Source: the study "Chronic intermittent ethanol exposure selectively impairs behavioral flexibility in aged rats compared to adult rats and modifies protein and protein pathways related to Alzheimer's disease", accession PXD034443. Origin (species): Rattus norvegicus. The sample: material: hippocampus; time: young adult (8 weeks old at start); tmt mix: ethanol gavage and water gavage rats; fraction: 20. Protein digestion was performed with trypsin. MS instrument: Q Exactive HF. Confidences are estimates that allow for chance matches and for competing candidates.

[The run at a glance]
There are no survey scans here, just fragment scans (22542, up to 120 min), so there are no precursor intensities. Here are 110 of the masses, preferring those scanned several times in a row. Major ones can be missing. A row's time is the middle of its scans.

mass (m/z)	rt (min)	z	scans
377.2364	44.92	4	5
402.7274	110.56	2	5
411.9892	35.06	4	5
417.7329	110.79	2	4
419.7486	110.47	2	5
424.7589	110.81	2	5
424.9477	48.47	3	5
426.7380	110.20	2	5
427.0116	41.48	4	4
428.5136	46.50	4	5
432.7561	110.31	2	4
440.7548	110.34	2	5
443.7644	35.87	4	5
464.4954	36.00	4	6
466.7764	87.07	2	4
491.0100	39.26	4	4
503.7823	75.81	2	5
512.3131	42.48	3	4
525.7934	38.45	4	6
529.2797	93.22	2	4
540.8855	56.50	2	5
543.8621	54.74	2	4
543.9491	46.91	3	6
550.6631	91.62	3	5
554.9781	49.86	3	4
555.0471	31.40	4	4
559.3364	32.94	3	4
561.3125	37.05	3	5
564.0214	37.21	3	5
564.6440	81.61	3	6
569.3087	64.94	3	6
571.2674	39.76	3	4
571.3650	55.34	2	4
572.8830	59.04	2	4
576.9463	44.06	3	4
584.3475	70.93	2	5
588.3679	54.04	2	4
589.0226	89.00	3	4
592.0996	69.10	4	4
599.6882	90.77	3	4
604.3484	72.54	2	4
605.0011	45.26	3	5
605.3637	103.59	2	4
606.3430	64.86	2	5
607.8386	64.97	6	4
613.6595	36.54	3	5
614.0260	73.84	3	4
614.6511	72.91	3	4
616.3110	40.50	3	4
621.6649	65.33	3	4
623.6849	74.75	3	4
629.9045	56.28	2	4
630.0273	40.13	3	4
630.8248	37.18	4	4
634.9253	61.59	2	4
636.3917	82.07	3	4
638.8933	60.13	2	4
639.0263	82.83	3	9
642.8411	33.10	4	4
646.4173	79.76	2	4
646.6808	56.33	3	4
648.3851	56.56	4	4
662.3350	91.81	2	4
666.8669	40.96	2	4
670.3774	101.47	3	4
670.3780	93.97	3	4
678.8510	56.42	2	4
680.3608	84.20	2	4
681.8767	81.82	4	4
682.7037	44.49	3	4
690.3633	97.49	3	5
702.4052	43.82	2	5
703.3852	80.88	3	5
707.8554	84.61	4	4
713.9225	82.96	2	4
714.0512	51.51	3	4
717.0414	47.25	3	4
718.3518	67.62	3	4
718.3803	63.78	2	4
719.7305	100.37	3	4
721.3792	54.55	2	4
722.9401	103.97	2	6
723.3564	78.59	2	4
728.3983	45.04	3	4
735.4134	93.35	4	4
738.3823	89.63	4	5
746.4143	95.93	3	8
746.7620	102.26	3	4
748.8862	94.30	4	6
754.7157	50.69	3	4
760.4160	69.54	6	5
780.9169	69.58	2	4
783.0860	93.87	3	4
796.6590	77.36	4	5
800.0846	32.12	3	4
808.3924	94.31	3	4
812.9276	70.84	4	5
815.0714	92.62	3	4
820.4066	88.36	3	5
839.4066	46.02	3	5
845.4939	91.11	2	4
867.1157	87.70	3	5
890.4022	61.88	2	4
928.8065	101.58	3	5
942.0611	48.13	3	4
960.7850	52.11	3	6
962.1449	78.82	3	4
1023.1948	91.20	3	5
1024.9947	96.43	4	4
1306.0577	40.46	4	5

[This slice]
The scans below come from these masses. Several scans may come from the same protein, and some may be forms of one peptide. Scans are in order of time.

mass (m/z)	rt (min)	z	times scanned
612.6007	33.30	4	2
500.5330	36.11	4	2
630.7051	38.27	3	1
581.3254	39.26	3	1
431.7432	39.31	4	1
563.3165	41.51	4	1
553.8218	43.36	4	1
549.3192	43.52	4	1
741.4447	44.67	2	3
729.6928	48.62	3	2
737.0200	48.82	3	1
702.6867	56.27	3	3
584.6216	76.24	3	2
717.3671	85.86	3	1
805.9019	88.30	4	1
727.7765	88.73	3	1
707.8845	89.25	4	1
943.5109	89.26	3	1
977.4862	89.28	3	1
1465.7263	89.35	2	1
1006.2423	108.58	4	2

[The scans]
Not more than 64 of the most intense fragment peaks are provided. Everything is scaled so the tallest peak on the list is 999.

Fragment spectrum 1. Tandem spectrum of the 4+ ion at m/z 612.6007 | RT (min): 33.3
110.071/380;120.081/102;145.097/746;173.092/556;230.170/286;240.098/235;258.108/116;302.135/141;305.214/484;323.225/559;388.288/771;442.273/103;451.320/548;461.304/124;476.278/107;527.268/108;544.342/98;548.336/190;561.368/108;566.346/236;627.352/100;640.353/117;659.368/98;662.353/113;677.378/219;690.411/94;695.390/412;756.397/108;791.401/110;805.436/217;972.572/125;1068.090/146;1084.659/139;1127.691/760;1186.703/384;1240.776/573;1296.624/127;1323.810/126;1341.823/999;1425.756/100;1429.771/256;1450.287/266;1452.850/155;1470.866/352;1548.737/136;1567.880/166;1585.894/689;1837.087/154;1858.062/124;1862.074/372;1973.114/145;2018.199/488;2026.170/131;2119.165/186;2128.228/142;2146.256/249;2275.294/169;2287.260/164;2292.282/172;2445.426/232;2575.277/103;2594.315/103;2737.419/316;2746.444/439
Peptide: TAEQK(+304.21)DETLK(+304.21)EDK(+304.21), probability 99%
From: Microtubule-associated protein 1A (Map1a, P34926)
Peak labels: {"a2": 145.097, "b2": 173.092, "int(EQ-H2O)": 240.098, "int(EQ)": 258.108, "b3": 302.135, "cleaved tag": 305.214, "y1": 451.320, "y2-H2O": 548.336, "int(QK(+304.21))": 561.368, "y2": 566.346, "y3-H2O": 677.378, "int(EQK(+304.21))": 690.411, "y3": 695.390, "int(EQK(+304.21)D)": 805.436, "y4": 1127.691, "y5": 1240.776, "y6-H2O": 1323.810, "y6": 1341.823, "y7-H2O": 1452.850, "y7": 1470.866, "y8-H2O": 1567.880, "y8": 1585.894, "y9": 2018.199, "y10-H2O": 2128.228, "y10": 2146.256, "y11": 2275.294}

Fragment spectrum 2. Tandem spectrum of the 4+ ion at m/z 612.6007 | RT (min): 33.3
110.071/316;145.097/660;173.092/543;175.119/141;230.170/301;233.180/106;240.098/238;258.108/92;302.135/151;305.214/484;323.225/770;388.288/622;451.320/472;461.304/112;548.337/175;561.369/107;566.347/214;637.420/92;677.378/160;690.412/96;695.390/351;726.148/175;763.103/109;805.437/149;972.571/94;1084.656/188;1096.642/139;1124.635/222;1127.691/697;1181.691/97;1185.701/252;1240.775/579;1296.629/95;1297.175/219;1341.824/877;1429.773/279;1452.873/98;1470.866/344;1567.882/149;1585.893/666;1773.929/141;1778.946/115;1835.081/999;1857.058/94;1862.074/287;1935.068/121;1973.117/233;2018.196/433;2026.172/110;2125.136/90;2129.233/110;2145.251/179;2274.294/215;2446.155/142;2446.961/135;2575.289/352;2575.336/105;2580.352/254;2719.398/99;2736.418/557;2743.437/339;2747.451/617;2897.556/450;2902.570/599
Same precursor as scan 1 and at about the same time. The peaks in common include scan 1's y2, y3, y4, y5, y6, y7, y8 and y9.
Peptide: TAEQK(+304.21)DETLK(+304.21)EDK(+304.21), probability 99%
From: Microtubule-associated protein 1A (Map1a, P34926)
Peak labels: {"a2": 145.097, "b2": 173.092, "b3": 302.135, "cleaved tag": 305.214, "y1": 451.320, "y2-H2O": 548.337, "y2": 566.347, "y3-H2O": 677.378, "int(EQK(+304.21))": 690.412, "y3": 695.390, "int(EQK(+304.21)D)": 805.437, "y4": 1127.691, "y5": 1240.775, "y6": 1341.824, "y7": 1470.866, "y8-H2O": 1567.882, "y8": 1585.893, "y9": 2018.196, "y10-NH3": 2129.233}

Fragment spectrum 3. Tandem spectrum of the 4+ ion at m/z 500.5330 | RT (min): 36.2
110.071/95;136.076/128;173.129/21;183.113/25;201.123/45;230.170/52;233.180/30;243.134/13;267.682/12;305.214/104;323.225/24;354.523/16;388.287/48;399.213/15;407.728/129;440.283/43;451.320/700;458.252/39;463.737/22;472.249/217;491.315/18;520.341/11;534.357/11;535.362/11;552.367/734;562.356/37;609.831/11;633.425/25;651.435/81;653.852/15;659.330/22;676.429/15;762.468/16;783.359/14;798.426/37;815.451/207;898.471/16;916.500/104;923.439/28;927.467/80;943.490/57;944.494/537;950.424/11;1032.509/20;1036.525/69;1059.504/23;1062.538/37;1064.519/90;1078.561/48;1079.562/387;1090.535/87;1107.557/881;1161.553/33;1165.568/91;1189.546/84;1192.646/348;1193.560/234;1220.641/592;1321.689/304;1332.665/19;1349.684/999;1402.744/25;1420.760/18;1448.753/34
Peptide: (+304.21)-TRHDEYLEVTK(+304.21), probability 99%
From: Microtubule-associated protein 1A (Map1a, P34926)
Peak labels: {"immonium H": 110.071, "immonium Y": 136.076, "y2-H2O++": 267.682, "cleaved tag": 305.214, "b4-NH3++": 399.213, "b4++": 407.728, "y1": 451.320, "b5-NH3++": 463.737, "b5++": 472.249, "y2-H2O": 534.357, "y2": 552.367, "y3-H2O": 633.425, "y3": 651.435, "y4-H2O": 762.468, "b5": 943.490}

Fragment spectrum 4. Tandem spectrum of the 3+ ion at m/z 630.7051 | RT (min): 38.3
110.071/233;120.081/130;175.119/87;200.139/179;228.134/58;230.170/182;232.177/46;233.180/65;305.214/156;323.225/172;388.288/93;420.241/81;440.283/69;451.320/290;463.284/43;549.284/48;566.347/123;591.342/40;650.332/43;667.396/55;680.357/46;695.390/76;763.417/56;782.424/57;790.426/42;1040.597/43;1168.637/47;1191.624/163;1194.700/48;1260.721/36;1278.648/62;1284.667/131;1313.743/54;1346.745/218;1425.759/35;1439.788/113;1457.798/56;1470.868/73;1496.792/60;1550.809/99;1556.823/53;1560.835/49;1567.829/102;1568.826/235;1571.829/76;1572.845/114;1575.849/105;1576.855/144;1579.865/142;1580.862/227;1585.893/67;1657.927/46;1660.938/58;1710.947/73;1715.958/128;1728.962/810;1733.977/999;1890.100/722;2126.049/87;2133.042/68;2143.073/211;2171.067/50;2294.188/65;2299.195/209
Against scan 1, the neutral mass is about 557.28 Da lighter. The peaks in common include that scan's y1, y2, y3 and y7.
Peptide: (+304.21)-DETLK(+304.21)EDK(+304.21), probability 90%
From: Microtubule-associated protein 1A (Map1a, P34926)
Peak labels: {"cleaved tag": 305.214, "b1": 420.241, "y1": 451.320, "b2": 549.284, "y2": 566.347, "b3": 650.332, "y3": 695.390, "b4": 763.417, "b7": 1439.788, "y7": 1470.868, "precursor": 1890.100}

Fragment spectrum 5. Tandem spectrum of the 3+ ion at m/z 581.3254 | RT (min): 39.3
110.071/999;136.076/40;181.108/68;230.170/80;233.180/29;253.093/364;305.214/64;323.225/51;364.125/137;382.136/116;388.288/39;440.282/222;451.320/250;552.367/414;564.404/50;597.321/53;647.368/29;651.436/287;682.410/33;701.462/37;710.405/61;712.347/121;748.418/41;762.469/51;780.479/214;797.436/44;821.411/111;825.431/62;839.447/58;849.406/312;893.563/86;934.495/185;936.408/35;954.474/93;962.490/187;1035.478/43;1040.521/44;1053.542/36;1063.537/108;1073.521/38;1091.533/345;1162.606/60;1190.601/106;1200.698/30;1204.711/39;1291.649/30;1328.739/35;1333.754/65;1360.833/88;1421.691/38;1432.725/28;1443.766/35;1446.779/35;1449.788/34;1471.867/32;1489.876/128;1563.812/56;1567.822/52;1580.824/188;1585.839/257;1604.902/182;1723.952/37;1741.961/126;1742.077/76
Relative to scan 3, this peptide measures about 257.15 Da lighter. Shared peaks include that scan's y1, y2 and y3.
Peptide: (+304.21)-HDEYLEVTK(+304.21), probability 99%
From: Microtubule-associated protein 1A (Map1a, P34926)
Peak labels: {"immonium H": 110.071, "immonium Y": 136.076, "cleaved tag": 305.214, "y1": 451.320, "y2": 552.367, "y3": 651.436, "y4-H2O": 762.469, "y4": 780.479, "a4": 821.411, "b4": 849.406, "y5": 893.563, "a5": 934.495, "b5": 962.490, "a6": 1063.537, "b6-H2O": 1073.521, "b6": 1091.533, "a7": 1162.606, "b7": 1190.601, "b8": 1291.649, "precursor": 1741.961}

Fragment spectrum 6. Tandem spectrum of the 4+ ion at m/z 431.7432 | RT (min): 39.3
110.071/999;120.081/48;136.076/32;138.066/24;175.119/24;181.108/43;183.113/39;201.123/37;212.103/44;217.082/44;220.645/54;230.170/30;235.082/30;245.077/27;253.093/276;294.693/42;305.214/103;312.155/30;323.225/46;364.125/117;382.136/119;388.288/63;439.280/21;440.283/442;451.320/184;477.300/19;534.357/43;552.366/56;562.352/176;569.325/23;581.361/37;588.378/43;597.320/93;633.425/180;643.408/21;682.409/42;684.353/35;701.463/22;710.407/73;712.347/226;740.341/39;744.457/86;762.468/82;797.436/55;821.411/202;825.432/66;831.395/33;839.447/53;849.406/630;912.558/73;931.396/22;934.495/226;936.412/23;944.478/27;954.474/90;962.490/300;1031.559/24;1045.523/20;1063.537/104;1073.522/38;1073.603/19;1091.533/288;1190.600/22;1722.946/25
Relative to scan 5, the neutral mass is about 18.01 Da lighter. Shared peaks include that scan's b4, b5, b6, b7 and y1. Shifted by that mass: scan 5's y2 to 534.357, y3 to 633.425, y4 to 762.468.
Peptide: (+304.21)-HDEYLEVT(-18.01)K(+304.21), probability 85% / something unlisted, probability 15%
From: Microtubule-associated protein 1A (Map1a, P34926)
Peak labels: {"immonium H": 110.071, "immonium Y": 136.076, "int(VT(-18.01))": 183.113, "int(DE-CO)": 217.082, "int(DE)": 245.077, "cleaved tag": 305.214, "int(EVT(-18.01))": 312.155, "y1": 451.320, "y2": 534.357, "y3": 633.425, "y4-H2O": 744.457, "y4": 762.468, "a4": 821.411, "b4-H2O": 831.395, "b4": 849.406, "a5": 934.495, "b5-H2O": 944.478, "b5": 962.490, "a6": 1063.537, "b6-H2O": 1073.522, "b6": 1091.533, "b7": 1190.600}

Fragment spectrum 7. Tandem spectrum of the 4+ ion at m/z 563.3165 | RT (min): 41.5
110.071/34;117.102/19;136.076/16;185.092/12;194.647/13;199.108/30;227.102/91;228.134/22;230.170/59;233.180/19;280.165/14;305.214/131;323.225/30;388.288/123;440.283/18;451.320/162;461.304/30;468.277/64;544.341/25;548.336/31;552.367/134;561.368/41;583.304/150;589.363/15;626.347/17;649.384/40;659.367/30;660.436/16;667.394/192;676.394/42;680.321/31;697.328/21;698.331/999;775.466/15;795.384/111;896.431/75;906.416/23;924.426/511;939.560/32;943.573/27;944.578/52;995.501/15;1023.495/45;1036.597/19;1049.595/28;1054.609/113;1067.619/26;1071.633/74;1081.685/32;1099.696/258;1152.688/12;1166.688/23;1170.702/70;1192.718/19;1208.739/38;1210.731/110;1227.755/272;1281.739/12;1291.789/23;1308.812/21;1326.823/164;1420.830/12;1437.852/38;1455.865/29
Peptide: (+304.21)-YDDPEVQK(+304.21)DTK(+304.21), probability 99%
From: Stress-70 protein, mitochondrial (Hspa9, P48721)
Peak labels: {"immonium Y": 136.076, "int(PE-CO)": 199.108, "int(PE)": 227.102, "int(VQ)": 228.134, "cleaved tag": 305.214, "a1": 440.283, "y1": 451.320, "b1": 468.277, "int(K(+304.21)D)": 548.336, "y2": 552.367, "int(QK(+304.21))": 561.368, "b2": 583.304, "y3-H2O": 649.384, "int(VQK(+304.21))": 660.436, "y3": 667.394, "int(QK(+304.21)D)": 676.394, "b3-H2O": 680.321, "b3": 698.331, "int(VQK(+304.21)D)": 775.466, "b4": 795.384, "a5": 896.431, "b5-H2O": 906.416, "b5": 924.426, "a6": 995.501, "b6": 1023.495, "y4-H2O": 1081.685, "y4": 1099.696, "y5-NH3": 1210.731, "y5": 1227.755, "y6-H2O": 1308.812, "y6": 1326.823, "y7-H2O": 1437.852, "y7": 1455.865}

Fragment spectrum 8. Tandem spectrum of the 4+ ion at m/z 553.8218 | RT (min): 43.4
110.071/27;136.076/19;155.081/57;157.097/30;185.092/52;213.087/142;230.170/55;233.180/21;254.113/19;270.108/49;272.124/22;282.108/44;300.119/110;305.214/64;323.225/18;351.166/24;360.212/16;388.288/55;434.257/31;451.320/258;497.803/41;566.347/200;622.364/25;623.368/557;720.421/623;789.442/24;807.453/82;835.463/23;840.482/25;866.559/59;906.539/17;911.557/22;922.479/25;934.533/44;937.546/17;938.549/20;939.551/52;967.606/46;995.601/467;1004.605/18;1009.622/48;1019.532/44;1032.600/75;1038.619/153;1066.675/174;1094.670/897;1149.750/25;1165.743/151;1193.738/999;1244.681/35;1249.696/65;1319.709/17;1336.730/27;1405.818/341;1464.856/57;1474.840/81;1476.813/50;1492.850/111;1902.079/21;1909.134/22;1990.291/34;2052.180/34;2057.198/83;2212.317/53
Peptide: (+304.21)-EK(+304.21)EVVPDSPGDK(+304.21), probability 99%
From: Microtubule-associated protein 1A (Map1a, P34926)
Peak labels: {"int(PG)": 155.081, "int(SP-CO)": 157.097, "int(SP)": 185.092, "int(PD)": 213.087, "int(PGD)": 270.108, "int(PDS-H2O)": 282.108, "int(PDS)": 300.119, "cleaved tag": 305.214, "b1": 434.257, "y1": 451.320, "y2": 566.347, "y3": 623.368, "y4": 720.421, "y5-H2O": 789.442, "y5": 807.453, "b2": 866.559, "y6": 922.479, "a3": 967.606, "b3": 995.601, "y7": 1019.532, "a4": 1066.675, "b4": 1094.670, "a5": 1165.743, "b5": 1193.738, "b7": 1405.818, "a8": 1464.856, "b8-H2O": 1474.840, "b8": 1492.850}

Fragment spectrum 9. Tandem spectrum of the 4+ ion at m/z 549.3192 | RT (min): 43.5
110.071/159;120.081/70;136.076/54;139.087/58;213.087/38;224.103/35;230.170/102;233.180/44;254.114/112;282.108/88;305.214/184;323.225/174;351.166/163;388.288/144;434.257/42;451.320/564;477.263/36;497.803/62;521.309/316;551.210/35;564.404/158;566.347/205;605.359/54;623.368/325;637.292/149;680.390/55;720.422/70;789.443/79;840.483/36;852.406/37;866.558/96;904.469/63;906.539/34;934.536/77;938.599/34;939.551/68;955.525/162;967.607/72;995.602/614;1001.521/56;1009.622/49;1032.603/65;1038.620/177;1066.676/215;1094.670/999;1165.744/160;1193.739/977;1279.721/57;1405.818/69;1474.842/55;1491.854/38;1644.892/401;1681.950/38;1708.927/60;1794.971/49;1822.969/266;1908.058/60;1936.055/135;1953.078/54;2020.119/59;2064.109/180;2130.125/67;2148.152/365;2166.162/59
Against scan 8, this peptide measures about 18.01 Da lighter. The peaks in common include scan 8's b3, b4, b5, b7, y1, y2, y3 and y4. Moved by the same mass: scan 8's b8 to 1474.842, y5 to 789.443, y6 to 904.469, y7 to 1001.521.
Peptide: (+304.21)-EK(+304.21)EVVPDS(-18.01)PGDK(+304.21), probability 85% / something unlisted, probability 15%
From: Microtubule-associated protein 1A (Map1a, P34926)
Peak labels: {"int(PD)": 213.087, "int(S(-18.01)PG)": 224.103, "int(PDS(-18.01))": 282.108, "cleaved tag": 305.214, "b1": 434.257, "y1": 451.320, "int(PDS(-18.01)PGD)": 551.210, "y2": 566.347, "y3-H2O": 605.359, "y3": 623.368, "y4": 720.422, "y5": 789.443, "b2": 866.558, "y6": 904.469, "a3": 967.607, "b3": 995.602, "y7": 1001.521, "a4": 1066.676, "b4": 1094.670, "a5": 1165.744, "b5": 1193.739, "b7": 1405.818, "b8": 1474.842}

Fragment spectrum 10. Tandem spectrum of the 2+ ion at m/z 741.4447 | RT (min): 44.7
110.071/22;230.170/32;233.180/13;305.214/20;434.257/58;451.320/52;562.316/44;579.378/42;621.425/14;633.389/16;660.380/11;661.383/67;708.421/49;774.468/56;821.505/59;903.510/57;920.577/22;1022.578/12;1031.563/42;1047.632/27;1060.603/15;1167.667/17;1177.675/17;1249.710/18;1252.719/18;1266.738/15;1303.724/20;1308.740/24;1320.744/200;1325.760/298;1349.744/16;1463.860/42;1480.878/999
Peptide: (+304.21)-EQVLEQK(+304.21), probability 99%
From: Microtubule-associated protein 1A (Map1a, P34926)
Peak labels: {"cleaved tag": 305.214, "b1": 434.257, "y1": 451.320, "b2": 562.316, "y2": 579.378, "a3": 633.389, "b3": 661.383, "y3": 708.421, "b4": 774.468, "y4": 821.505, "b5": 903.510, "y5": 920.577, "b6": 1031.563}

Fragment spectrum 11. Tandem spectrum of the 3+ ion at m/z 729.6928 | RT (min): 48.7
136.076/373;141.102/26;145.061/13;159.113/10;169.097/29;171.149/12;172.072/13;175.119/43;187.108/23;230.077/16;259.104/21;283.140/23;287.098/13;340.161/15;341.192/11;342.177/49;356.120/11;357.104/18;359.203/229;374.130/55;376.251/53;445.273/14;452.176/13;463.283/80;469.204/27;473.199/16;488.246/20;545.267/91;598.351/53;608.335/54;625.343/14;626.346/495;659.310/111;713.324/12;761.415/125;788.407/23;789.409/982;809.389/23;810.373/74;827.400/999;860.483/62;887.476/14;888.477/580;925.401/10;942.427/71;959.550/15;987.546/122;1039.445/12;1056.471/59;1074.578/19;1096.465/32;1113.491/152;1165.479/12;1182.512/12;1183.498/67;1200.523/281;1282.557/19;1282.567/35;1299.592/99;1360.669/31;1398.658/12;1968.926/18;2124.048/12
Peptide: (+304.21)-ASYYVVSGNDPANGEPSR, probability 99%
From: Microtubule-associated protein 1A (Map1a, P34926)
Peak labels: {"immonium Y": 136.076, "int(PA-CO)": 141.102, "int(SG)": 145.061, "int(VS-CO)": 159.113, "int(PA)": 169.097, "int(GN)": 172.072, "y1": 175.119, "int(VS)": 187.108, "int(ND)": 230.077, "int(SGN)": 259.104, "int(PAN)": 283.140, "int(GND)": 287.098, "int(PANG)": 340.161, "y3-H2O": 341.192, "y3-NH3": 342.177, "y3": 359.203, "int(SGND)": 374.130, "b1": 376.251, "b2-H2O": 445.273, "b2": 463.283, "int(PANGE)": 469.204, "y4": 488.246, "y5": 545.267, "a3": 598.351, "b3-H2O": 608.335, "b3": 626.346, "y6": 659.310, "y7-NH3": 713.324, "a4": 761.415, "b4": 789.409, "y8-H2O": 809.389, "y8-NH3": 810.373, "y8": 827.400, "a5": 860.483, "b5": 888.477, "y9-NH3": 925.401, "y9": 942.427, "a6": 959.550, "b6": 987.546, "y10-NH3": 1039.445, "y10": 1056.471, "b7": 1074.578, "y11-NH3": 1096.465, "y11": 1113.491, "y12-H2O": 1182.512, "y12-NH3": 1183.498, "y12": 1200.523, "y13-NH3": 1282.567, "y13": 1299.592, "b10": 1360.669, "y14": 1398.658}

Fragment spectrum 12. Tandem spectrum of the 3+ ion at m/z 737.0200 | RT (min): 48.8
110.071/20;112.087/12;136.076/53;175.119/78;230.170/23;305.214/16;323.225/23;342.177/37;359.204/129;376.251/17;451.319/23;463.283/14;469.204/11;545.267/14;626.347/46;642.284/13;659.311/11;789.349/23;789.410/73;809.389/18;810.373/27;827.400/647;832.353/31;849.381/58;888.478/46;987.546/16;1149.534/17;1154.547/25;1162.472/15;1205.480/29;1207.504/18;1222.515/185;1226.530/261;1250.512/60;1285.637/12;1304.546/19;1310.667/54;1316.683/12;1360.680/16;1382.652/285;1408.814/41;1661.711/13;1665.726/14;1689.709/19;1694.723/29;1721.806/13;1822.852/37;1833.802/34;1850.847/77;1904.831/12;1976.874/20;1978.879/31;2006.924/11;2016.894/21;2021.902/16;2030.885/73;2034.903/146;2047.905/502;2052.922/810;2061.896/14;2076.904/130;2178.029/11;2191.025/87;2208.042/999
Against scan 11, the neutral mass is about 21.98 Da heavier. Recurring here: scan 11's b4, b5, b6, y1, y3, y5, y6 and y8. Shifted by that mass: that scan's b10 to 1382.652, y12 to 1222.515.
Peptide: (+304.21)-ASYYVVSGNDPANGEPSR, carrying a sodium ion in place of a proton (+21.982 Da) at an undetermined site, probability 90%
From: Microtubule-associated protein 1A (Map1a, P34926)
Peak labels: {"immonium R-NH3": 112.087, "immonium Y": 136.076, "y1": 175.119, "cleaved tag": 305.214, "y3-NH3": 342.177, "y3": 359.204, "b1": 376.251, "b2": 463.283, "int(PANGE)": 469.204, "y5": 545.267, "b3": 626.347, "y6-NH3": 642.284, "y6": 659.311, "b4": 789.410, "y8-H2O": 809.389, "y8-NH3": 810.373, "y8": 827.400, "b5": 888.478, "b6": 987.546, "y12-NH3": 1205.480, "y12": 1222.515, "y13-NH3": 1304.546, "b10": 1382.652, "b14": 1721.806, "a15": 1822.852, "y17": 1833.802, "b15": 1850.847}

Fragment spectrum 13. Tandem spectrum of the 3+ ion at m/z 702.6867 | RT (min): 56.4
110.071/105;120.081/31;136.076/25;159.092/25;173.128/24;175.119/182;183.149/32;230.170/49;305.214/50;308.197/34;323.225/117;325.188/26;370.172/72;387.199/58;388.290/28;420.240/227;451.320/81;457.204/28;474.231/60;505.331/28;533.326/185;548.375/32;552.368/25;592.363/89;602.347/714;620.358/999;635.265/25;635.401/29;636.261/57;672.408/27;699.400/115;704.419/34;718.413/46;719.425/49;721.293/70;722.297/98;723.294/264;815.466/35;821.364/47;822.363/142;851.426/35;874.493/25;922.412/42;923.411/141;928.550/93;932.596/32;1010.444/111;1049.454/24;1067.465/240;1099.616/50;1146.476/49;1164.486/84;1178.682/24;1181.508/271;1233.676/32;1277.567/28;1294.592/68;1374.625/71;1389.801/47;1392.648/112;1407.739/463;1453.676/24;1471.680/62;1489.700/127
Peptide: (+304.21)-DLSPPLNGSTVSC(+57.02)SPDR, probability 90%
From: Microtubule-associated protein 1A (Map1a, P34926)
Peak labels: {"y1": 175.119, "cleaved tag": 305.214, "int(PPL)": 308.197, "int(PLN)": 325.188, "y3-NH3": 370.172, "y3": 387.199, "b1": 420.240, "y4-NH3": 457.204, "y4": 474.231, "a2": 505.331, "b2": 533.326, "a3": 592.363, "b3-H2O": 602.347, "b3": 620.358, "b4-H2O": 699.400, "y6": 721.293}

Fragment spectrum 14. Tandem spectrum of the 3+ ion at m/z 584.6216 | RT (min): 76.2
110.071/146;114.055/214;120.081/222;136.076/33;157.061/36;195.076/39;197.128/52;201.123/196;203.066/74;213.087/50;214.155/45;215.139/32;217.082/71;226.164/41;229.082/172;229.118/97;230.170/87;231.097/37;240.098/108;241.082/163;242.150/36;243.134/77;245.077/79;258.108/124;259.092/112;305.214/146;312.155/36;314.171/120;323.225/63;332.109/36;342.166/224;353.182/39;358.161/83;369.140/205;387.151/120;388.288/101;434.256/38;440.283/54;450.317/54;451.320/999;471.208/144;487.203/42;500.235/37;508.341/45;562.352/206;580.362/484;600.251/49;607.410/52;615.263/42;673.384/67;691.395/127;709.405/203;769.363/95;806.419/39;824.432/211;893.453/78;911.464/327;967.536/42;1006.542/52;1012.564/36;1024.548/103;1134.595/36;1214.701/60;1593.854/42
Peptide: (+42.01)-ADLEEQLSDEEK(+304.21), probability 99%
From: F-actin-capping protein subunit alpha-2 (Capza2, Q3T1K5)
Peak labels: {"b1": 114.055, "int(LS)": 201.123, "int(SD)": 203.066, "int(QL-CO)": 214.155, "int(LE-CO)": 215.139, "int(DE-CO)": 217.082, "y1++": 226.164, "b2": 229.082, "int(DL)": 229.118, "int(EE-CO)": 231.097, "int(EQ-H2O)": 240.098, "int(EE-H2O)": 241.082, "int(QL)": 242.150, "int(LE)": 243.134, "int(DE)": 245.077, "int(EQ)": 258.108, "int(EE)": 259.092, "cleaved tag": 305.214, "a3": 314.171, "int(SDE)": 332.109, "b3": 342.166, "int(DLE)": 358.161, "int(EEQ-H2O)": 369.140, "int(EEQ)": 387.151, "y1": 451.320, "b4": 471.208, "int(DLEE)": 487.203, "int(LEEQ)": 500.235, "y2-H2O": 562.352, "y2": 580.362, "b5": 600.251, "y3-H2O": 691.395, "y3": 709.405, "y4-H2O": 806.419, "y4": 824.432, "y5-H2O": 893.453, "y5": 911.464, "y6-H2O": 1006.542, "y6": 1024.548, "y7-H2O": 1134.595}

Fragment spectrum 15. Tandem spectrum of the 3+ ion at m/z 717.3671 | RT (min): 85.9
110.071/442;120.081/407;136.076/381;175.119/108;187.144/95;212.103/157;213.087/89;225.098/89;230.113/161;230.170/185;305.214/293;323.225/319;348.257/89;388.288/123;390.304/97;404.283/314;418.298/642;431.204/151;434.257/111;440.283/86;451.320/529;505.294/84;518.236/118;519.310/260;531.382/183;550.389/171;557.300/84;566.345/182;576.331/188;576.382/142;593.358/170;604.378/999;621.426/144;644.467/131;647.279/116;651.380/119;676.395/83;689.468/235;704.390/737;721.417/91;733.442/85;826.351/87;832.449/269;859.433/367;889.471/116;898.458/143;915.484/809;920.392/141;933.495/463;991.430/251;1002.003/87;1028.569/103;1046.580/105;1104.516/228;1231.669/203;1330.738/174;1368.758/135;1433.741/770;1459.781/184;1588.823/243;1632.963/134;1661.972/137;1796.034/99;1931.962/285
Peptide: (+304.21)-VDGQQTIIAC(+57.02)IESHQF, probability 99%
From: F-actin-capping protein subunit alpha-2 (Capza2, Q3T1K5)
Peak labels: {"immonium H": 110.071, "immonium F": 120.081, "cleaved tag": 305.214, "b1": 404.283, "y3": 431.204, "y4": 518.236, "b2": 519.310, "b3": 576.331, "y5": 647.279, "a4": 676.395, "b4": 704.390, "b5": 832.449, "b6-H2O": 915.484, "y7": 920.392, "b6": 933.495, "y8": 991.430, "b7-H2O": 1028.569, "b7": 1046.580, "y9": 1104.516}

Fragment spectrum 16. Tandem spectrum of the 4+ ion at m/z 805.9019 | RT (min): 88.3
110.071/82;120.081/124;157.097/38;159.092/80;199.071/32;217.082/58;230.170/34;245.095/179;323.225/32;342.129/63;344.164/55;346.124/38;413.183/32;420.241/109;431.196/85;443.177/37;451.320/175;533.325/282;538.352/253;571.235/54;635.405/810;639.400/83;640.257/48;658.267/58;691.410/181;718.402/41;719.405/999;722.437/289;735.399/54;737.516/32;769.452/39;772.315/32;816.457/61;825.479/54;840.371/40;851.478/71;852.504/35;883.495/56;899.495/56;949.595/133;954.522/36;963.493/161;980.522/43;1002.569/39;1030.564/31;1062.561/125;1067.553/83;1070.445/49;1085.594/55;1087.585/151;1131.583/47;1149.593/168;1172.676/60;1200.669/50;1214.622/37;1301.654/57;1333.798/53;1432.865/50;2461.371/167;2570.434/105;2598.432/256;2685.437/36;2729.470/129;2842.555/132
Peptide: (+304.21)-DLWPM(+15.99)VSPEDTQSLSFSEESPSK(+304.21), probability 99%
From: Microtubule-associated protein 1A (Map1a, P34926)
Peak labels: {"immonium F": 120.081, "immonium W": 159.092, "int(DT-H2O)": 199.071, "int(DT)": 217.082, "int(PM(+15.99))": 245.095, "int(PED)": 342.129, "int(PM(+15.99)V)": 344.164, "int(EDT)": 346.124, "b1": 420.241, "int(PM(+15.99)VS)": 431.196, "int(PEDT)": 443.177, "y1": 451.320, "b2": 533.325, "y2": 538.352, "int(PEDTQ)": 571.235, "y3": 635.405, "int(PEDTQS)": 658.267, "a3": 691.410, "b3": 719.405, "y4": 722.437, "b4": 816.457, "y5": 851.478, "b5-CH4SO": 899.495, "b5": 963.493, "y6": 980.522, "b6": 1062.561, "y7": 1067.553, "b7-CH4SO": 1085.594, "b7-H2O": 1131.583, "b7": 1149.593, "y8": 1214.622, "y9": 1301.654}
Further peaks fit a co-eluting peptide: (+304.21)-VIHDNFGIVEGLM(+15.99)TTVHAITATQK(+304.21) (4+), giving b4 769.452, b5 883.495, b6 1030.564, b7 1087.585, b8 1200.669

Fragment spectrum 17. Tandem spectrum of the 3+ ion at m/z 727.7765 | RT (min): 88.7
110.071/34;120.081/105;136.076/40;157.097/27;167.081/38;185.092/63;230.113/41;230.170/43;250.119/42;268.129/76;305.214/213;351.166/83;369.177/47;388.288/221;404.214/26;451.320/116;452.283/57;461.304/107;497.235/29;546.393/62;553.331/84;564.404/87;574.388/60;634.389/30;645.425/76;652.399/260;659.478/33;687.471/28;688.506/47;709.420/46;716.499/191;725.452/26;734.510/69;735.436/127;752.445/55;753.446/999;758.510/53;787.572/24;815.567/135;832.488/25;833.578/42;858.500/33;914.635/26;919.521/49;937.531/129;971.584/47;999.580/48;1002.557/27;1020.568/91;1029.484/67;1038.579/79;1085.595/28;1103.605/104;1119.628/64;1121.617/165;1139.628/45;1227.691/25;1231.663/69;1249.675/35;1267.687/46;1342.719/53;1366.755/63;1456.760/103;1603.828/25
Peptide: no confident match

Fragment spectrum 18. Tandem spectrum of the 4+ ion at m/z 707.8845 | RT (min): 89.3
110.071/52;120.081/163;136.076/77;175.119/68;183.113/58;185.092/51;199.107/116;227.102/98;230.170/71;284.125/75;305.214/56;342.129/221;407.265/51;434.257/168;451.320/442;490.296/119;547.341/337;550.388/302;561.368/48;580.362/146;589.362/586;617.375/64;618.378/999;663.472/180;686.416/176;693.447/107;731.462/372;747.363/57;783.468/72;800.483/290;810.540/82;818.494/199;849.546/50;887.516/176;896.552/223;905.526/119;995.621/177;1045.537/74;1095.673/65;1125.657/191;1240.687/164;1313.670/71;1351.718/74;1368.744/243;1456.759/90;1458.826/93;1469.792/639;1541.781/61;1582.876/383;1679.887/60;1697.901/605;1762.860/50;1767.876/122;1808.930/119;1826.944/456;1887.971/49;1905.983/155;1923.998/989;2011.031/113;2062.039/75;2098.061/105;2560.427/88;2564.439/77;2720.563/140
Peptide: (+304.21)-ELALSSPEDLTQDFEELK(+304.21)R, probability 99%
From: Microtubule-associated protein 1A (Map1a, P34926)
Peak labels: {"immonium F": 120.081, "y1": 175.119, "int(SP)": 185.092, "int(PE-CO)": 199.107, "int(PE)": 227.102, "cleaved tag": 305.214, "int(PED)": 342.129, "b1": 434.257, "b2": 547.341, "b3": 618.378, "b4": 731.462, "b5-H2O": 800.483, "b5": 818.494, "y4": 849.546, "b6-H2O": 887.516, "b6": 905.526, "y6": 1125.657, "y7": 1240.687, "y8-NH3": 1351.718, "y8": 1368.744, "y9": 1469.792, "y10": 1582.876, "y11-H2O": 1679.887, "y11": 1697.901, "y12-H2O": 1808.930, "y12": 1826.944, "y13-H2O": 1905.983, "y13": 1923.998, "y14": 2011.031, "y15": 2098.061}

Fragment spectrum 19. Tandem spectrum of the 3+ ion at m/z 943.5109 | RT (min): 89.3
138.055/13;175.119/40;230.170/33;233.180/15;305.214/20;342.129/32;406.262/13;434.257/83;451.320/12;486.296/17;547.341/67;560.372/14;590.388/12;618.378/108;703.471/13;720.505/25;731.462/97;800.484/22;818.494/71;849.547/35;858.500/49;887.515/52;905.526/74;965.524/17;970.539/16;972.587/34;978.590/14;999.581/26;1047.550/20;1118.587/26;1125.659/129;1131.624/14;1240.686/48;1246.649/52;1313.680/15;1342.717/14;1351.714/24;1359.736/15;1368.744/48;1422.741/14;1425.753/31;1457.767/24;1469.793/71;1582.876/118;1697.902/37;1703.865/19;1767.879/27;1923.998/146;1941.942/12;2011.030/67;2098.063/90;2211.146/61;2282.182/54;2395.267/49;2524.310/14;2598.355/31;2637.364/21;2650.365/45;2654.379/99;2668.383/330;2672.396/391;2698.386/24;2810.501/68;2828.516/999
Same neutral mass as scan 18, in a different charge state and at about the same time. Shared peaks include scan 18's y7, y8, y9, y10, y11, y13, y14 and y15.
Peptide: (+304.21)-ELALSSPEDLTQDFEELK(+304.21)R, probability 99%
From: Microtubule-associated protein 1A (Map1a, P34926)
Peak labels: {"y1": 175.119, "cleaved tag": 305.214, "int(PED)": 342.129, "a1": 406.262, "b1": 434.257, "b2": 547.341, "a3": 590.388, "b3": 618.378, "a4": 703.471, "y3": 720.505, "b4": 731.462, "b5-H2O": 800.484, "b5": 818.494, "y4": 849.547, "b6-H2O": 887.515, "b6": 905.526, "y5": 978.590, "y6": 1125.659, "b8": 1131.624, "y7": 1240.686, "b9": 1246.649, "y8-NH3": 1351.714, "b10": 1359.736, "y8": 1368.744, "y9": 1469.793, "y10": 1582.876, "y11": 1697.902, "b13": 1703.865, "y13": 1923.998, "y14": 2011.030, "y15": 2098.063, "y16": 2211.146, "y17": 2282.182, "y18": 2395.267, "b18-NH3": 2637.364, "precursor": 2828.516}

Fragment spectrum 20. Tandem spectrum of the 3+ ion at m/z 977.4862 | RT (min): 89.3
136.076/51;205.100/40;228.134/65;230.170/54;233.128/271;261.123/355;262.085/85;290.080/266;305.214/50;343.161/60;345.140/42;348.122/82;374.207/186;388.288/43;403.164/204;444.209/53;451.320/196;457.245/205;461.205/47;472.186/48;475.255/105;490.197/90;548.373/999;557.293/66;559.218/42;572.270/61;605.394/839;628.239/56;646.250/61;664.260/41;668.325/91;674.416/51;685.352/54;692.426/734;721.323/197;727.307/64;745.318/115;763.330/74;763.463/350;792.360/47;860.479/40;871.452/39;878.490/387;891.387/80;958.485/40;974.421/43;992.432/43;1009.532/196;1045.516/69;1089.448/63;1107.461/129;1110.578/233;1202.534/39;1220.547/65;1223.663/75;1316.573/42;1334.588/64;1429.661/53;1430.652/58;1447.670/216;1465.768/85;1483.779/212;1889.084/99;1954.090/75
Peptide: C(+57.02)ELSSSVQTDINLPYLTMDASGPK(+304.21), probability 99%
From: Stress-70 protein, mitochondrial (Hspa9, P48721)
Peak labels: {"immonium Y": 136.076, "int(VQ)": 228.134, "int(PY-CO)": 233.128, "int(PY)": 261.123, "a2": 262.085, "b2": 290.080, "cleaved tag": 305.214, "int(DIN)": 343.161, "int(QTD)": 345.140, "int(TMD)": 348.122, "int(LPY)": 374.207, "b3": 403.164, "int(VQTD)": 444.209, "y1": 451.320, "int(LTMD)": 461.205, "b4-H2O": 472.186, "int(PYLT)": 475.255, "b4": 490.197, "y2": 548.373, "b5-H2O": 559.218, "y3": 605.394, "b6-H2O": 646.250, "b6": 664.260, "y4-H2O": 674.416, "y10-NH3++": 685.352, "y4": 692.426, "int(PYLTMD)": 721.323, "b7-H2O": 745.318, "b7": 763.330, "y5": 763.463, "y6-H2O": 860.479, "y6": 878.490, "b8": 891.387, "b9-H2O": 974.421, "b9": 992.432, "y7": 1009.532, "b10-H2O": 1089.448, "b10": 1107.461, "y8": 1110.578, "b11-H2O": 1202.534, "b11": 1220.547, "y9": 1223.663, "b12-H2O": 1316.573, "b12": 1334.588, "b13-H2O": 1429.661, "b13-NH3": 1430.652, "b13": 1447.670, "y11-H2O": 1465.768, "y11": 1483.779}

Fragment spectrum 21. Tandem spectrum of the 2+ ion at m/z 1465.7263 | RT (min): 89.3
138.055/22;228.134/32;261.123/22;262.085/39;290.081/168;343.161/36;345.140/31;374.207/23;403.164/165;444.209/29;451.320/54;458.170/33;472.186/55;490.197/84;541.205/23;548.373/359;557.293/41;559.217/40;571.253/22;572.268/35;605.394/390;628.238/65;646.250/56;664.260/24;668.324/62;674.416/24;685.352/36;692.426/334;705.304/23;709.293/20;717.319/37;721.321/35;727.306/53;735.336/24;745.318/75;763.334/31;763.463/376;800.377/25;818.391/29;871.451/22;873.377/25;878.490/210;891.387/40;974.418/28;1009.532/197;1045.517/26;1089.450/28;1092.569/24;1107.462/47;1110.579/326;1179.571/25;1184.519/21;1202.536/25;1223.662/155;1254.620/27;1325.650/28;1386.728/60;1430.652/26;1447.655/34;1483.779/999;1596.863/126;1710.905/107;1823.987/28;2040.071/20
Same neutral mass as scan 20, at another charge and at about the same time. The peaks in common include scan 20's y3, y4, y5, y6, y7, y8, y9 and y11.
Peptide: C(+57.02)ELSSSVQTDINLPYLTMDASGPK(+304.21), probability 99%
From: Stress-70 protein, mitochondrial (Hspa9, P48721)
Peak labels: {"int(VQ)": 228.134, "int(PY)": 261.123, "a2": 262.085, "b2": 290.081, "int(DIN)": 343.161, "int(QTD)": 345.140, "int(LPY)": 374.207, "b3": 403.164, "int(VQTD)": 444.209, "y1": 451.320, "b4-H2O": 472.186, "b4": 490.197, "y2": 548.373, "b5-H2O": 559.217, "y3": 605.394, "b6-H2O": 646.250, "b6": 664.260, "y4-H2O": 674.416, "y4": 692.426, "int(PYLTMD)": 721.321, "a7": 735.336, "b7-H2O": 745.318, "b7": 763.334, "y5": 763.463, "b8-H2O": 873.377, "y6": 878.490, "b8": 891.387, "b9-H2O": 974.418, "y7": 1009.532, "b10-H2O": 1089.450, "y8-H2O": 1092.569, "b10": 1107.462, "y8": 1110.579, "b11-H2O": 1202.536, "y9": 1223.662, "y10": 1386.728, "b13-NH3": 1430.652, "y11": 1483.779, "y12": 1596.863, "y13": 1710.905, "y14": 1823.987, "y16": 2040.071}

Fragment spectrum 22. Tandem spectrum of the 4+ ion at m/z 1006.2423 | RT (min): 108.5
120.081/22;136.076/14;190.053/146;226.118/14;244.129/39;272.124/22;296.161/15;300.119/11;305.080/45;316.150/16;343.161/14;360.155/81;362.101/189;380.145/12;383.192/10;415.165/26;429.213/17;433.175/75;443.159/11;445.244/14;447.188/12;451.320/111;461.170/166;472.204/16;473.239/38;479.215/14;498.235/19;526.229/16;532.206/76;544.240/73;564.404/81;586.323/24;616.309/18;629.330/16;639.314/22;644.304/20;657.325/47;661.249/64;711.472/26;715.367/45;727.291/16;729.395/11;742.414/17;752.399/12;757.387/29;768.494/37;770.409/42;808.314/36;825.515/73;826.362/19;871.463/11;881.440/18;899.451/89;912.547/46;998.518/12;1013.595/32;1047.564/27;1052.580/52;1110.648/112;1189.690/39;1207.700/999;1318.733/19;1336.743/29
Peptide: (+42.01)-M(+15.99)DGVAEFSEYVSETVDVPSPFDLLEPPTSGGFLK(+304.21), probability 99%
From: Microtubule-associated protein 1A (Map1a, P34926)
Peak labels: {"immonium F": 120.081, "immonium Y": 136.076, "b1": 190.053, "int(DGV)": 272.124, "int(PPT)": 296.161, "b2": 305.080, "int(VSE)": 316.150, "int(DGVA)": 343.161, "int(PFD)": 360.155, "b3": 362.101, "int(SEY)": 380.145, "int(PPTS)": 383.192, "int(PSPF)": 429.213, "a4": 433.175, "b4-H2O": 443.159, "int(SPFD)": 447.188, "y1": 451.320, "b4": 461.170, "int(PFDL)": 473.239, "int(SEYV)": 479.215, "b5": 532.206, "int(PSPFD)": 544.240, "y2": 564.404, "int(PFDLL)": 586.323, "int(PSPFDL)": 657.325, "b6": 661.249, "y3": 711.472, "int(PFDLLE)": 715.367, "y4": 768.494, "b7": 808.314, "y5": 825.515, "y6": 912.547, "y7": 1013.595, "y8": 1110.648, "y9-H2O": 1189.690, "y9": 1207.700, "y10-H2O": 1318.733, "y10": 1336.743}

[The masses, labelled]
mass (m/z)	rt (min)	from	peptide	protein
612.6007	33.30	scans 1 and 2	TAEQK(+304.21)DETLK(+304.21)EDK(+304.21)	Map1a
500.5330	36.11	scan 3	(+304.21)-TRHDEYLEVTK(+304.21)	Map1a
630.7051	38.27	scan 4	(+304.21)-DETLK(+304.21)EDK(+304.21)	Map1a
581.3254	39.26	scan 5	(+304.21)-HDEYLEVTK(+304.21)	Map1a
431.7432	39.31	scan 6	(+304.21)-HDEYLEVT(-18.01)K(+304.21)	Map1a
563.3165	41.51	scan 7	(+304.21)-YDDPEVQK(+304.21)DTK(+304.21)	Hspa9
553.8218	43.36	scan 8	(+304.21)-EK(+304.21)EVVPDSPGDK(+304.21)	Map1a
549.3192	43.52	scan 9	(+304.21)-EK(+304.21)EVVPDS(-18.01)PGDK(+304.21)	Map1a
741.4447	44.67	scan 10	(+304.21)-EQVLEQK(+304.21)	Map1a
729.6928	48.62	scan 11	(+304.21)-ASYYVVSGNDPANGEPSR	Map1a
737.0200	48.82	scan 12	(+304.21)-ASYYVVSGNDPANGEPSR with a sodium ion in place of a proton (+21.982 Da) (unlocalised)	Map1a
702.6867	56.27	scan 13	(+304.21)-DLSPPLNGSTVSC(+57.02)SPDR	Map1a
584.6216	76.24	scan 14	(+42.01)-ADLEEQLSDEEK(+304.21)	Capza2
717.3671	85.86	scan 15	(+304.21)-VDGQQTIIAC(+57.02)IESHQF	Capza2
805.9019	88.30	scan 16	(+304.21)-DLWPM(+15.99)VSPEDTQSLSFSEESPSK(+304.21)	Map1a
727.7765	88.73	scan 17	unknown	-
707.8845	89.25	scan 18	(+304.21)-ELALSSPEDLTQDFEELK(+304.21)R	Map1a
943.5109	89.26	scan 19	(+304.21)-ELALSSPEDLTQDFEELK(+304.21)R	Map1a
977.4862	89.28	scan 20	C(+57.02)ELSSSVQTDINLPYLTMDASGPK(+304.21)	Hspa9
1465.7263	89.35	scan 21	C(+57.02)ELSSSVQTDINLPYLTMDASGPK(+304.21)	Hspa9
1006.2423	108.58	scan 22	(+42.01)-M(+15.99)DGVAEFSEYVSETVDVPSPFDLLEPPTSGGFLK(+304.21)	Map1a

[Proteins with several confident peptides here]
- Scans 1, 2, 3, 4, 5, 6, 8, 9, 10, 11, 12, 13, 16, 18, 19 and 22: 11 peptides of Microtubule-associated protein 1A (Map1a, P34926). These scans cover residues 1-34, 522-540, 591-602, 1172-1194, 1508-1514, 1531-1543, 2041-2057, 2181-2191 and 2688-2705 of its 2774 residues.
- Scans 7, 20 and 21: 2 peptides of Stress-70 protein, mitochondrial (Hspa9, P48721). These scans cover residues 128-138 and 317-340 of its 679 residues.
- Scans 14 and 15: 2 peptides of F-actin-capping protein subunit alpha-2 (Capza2, Q3T1K5). These scans cover residues 2-13 and 148-163 of its 286 residues.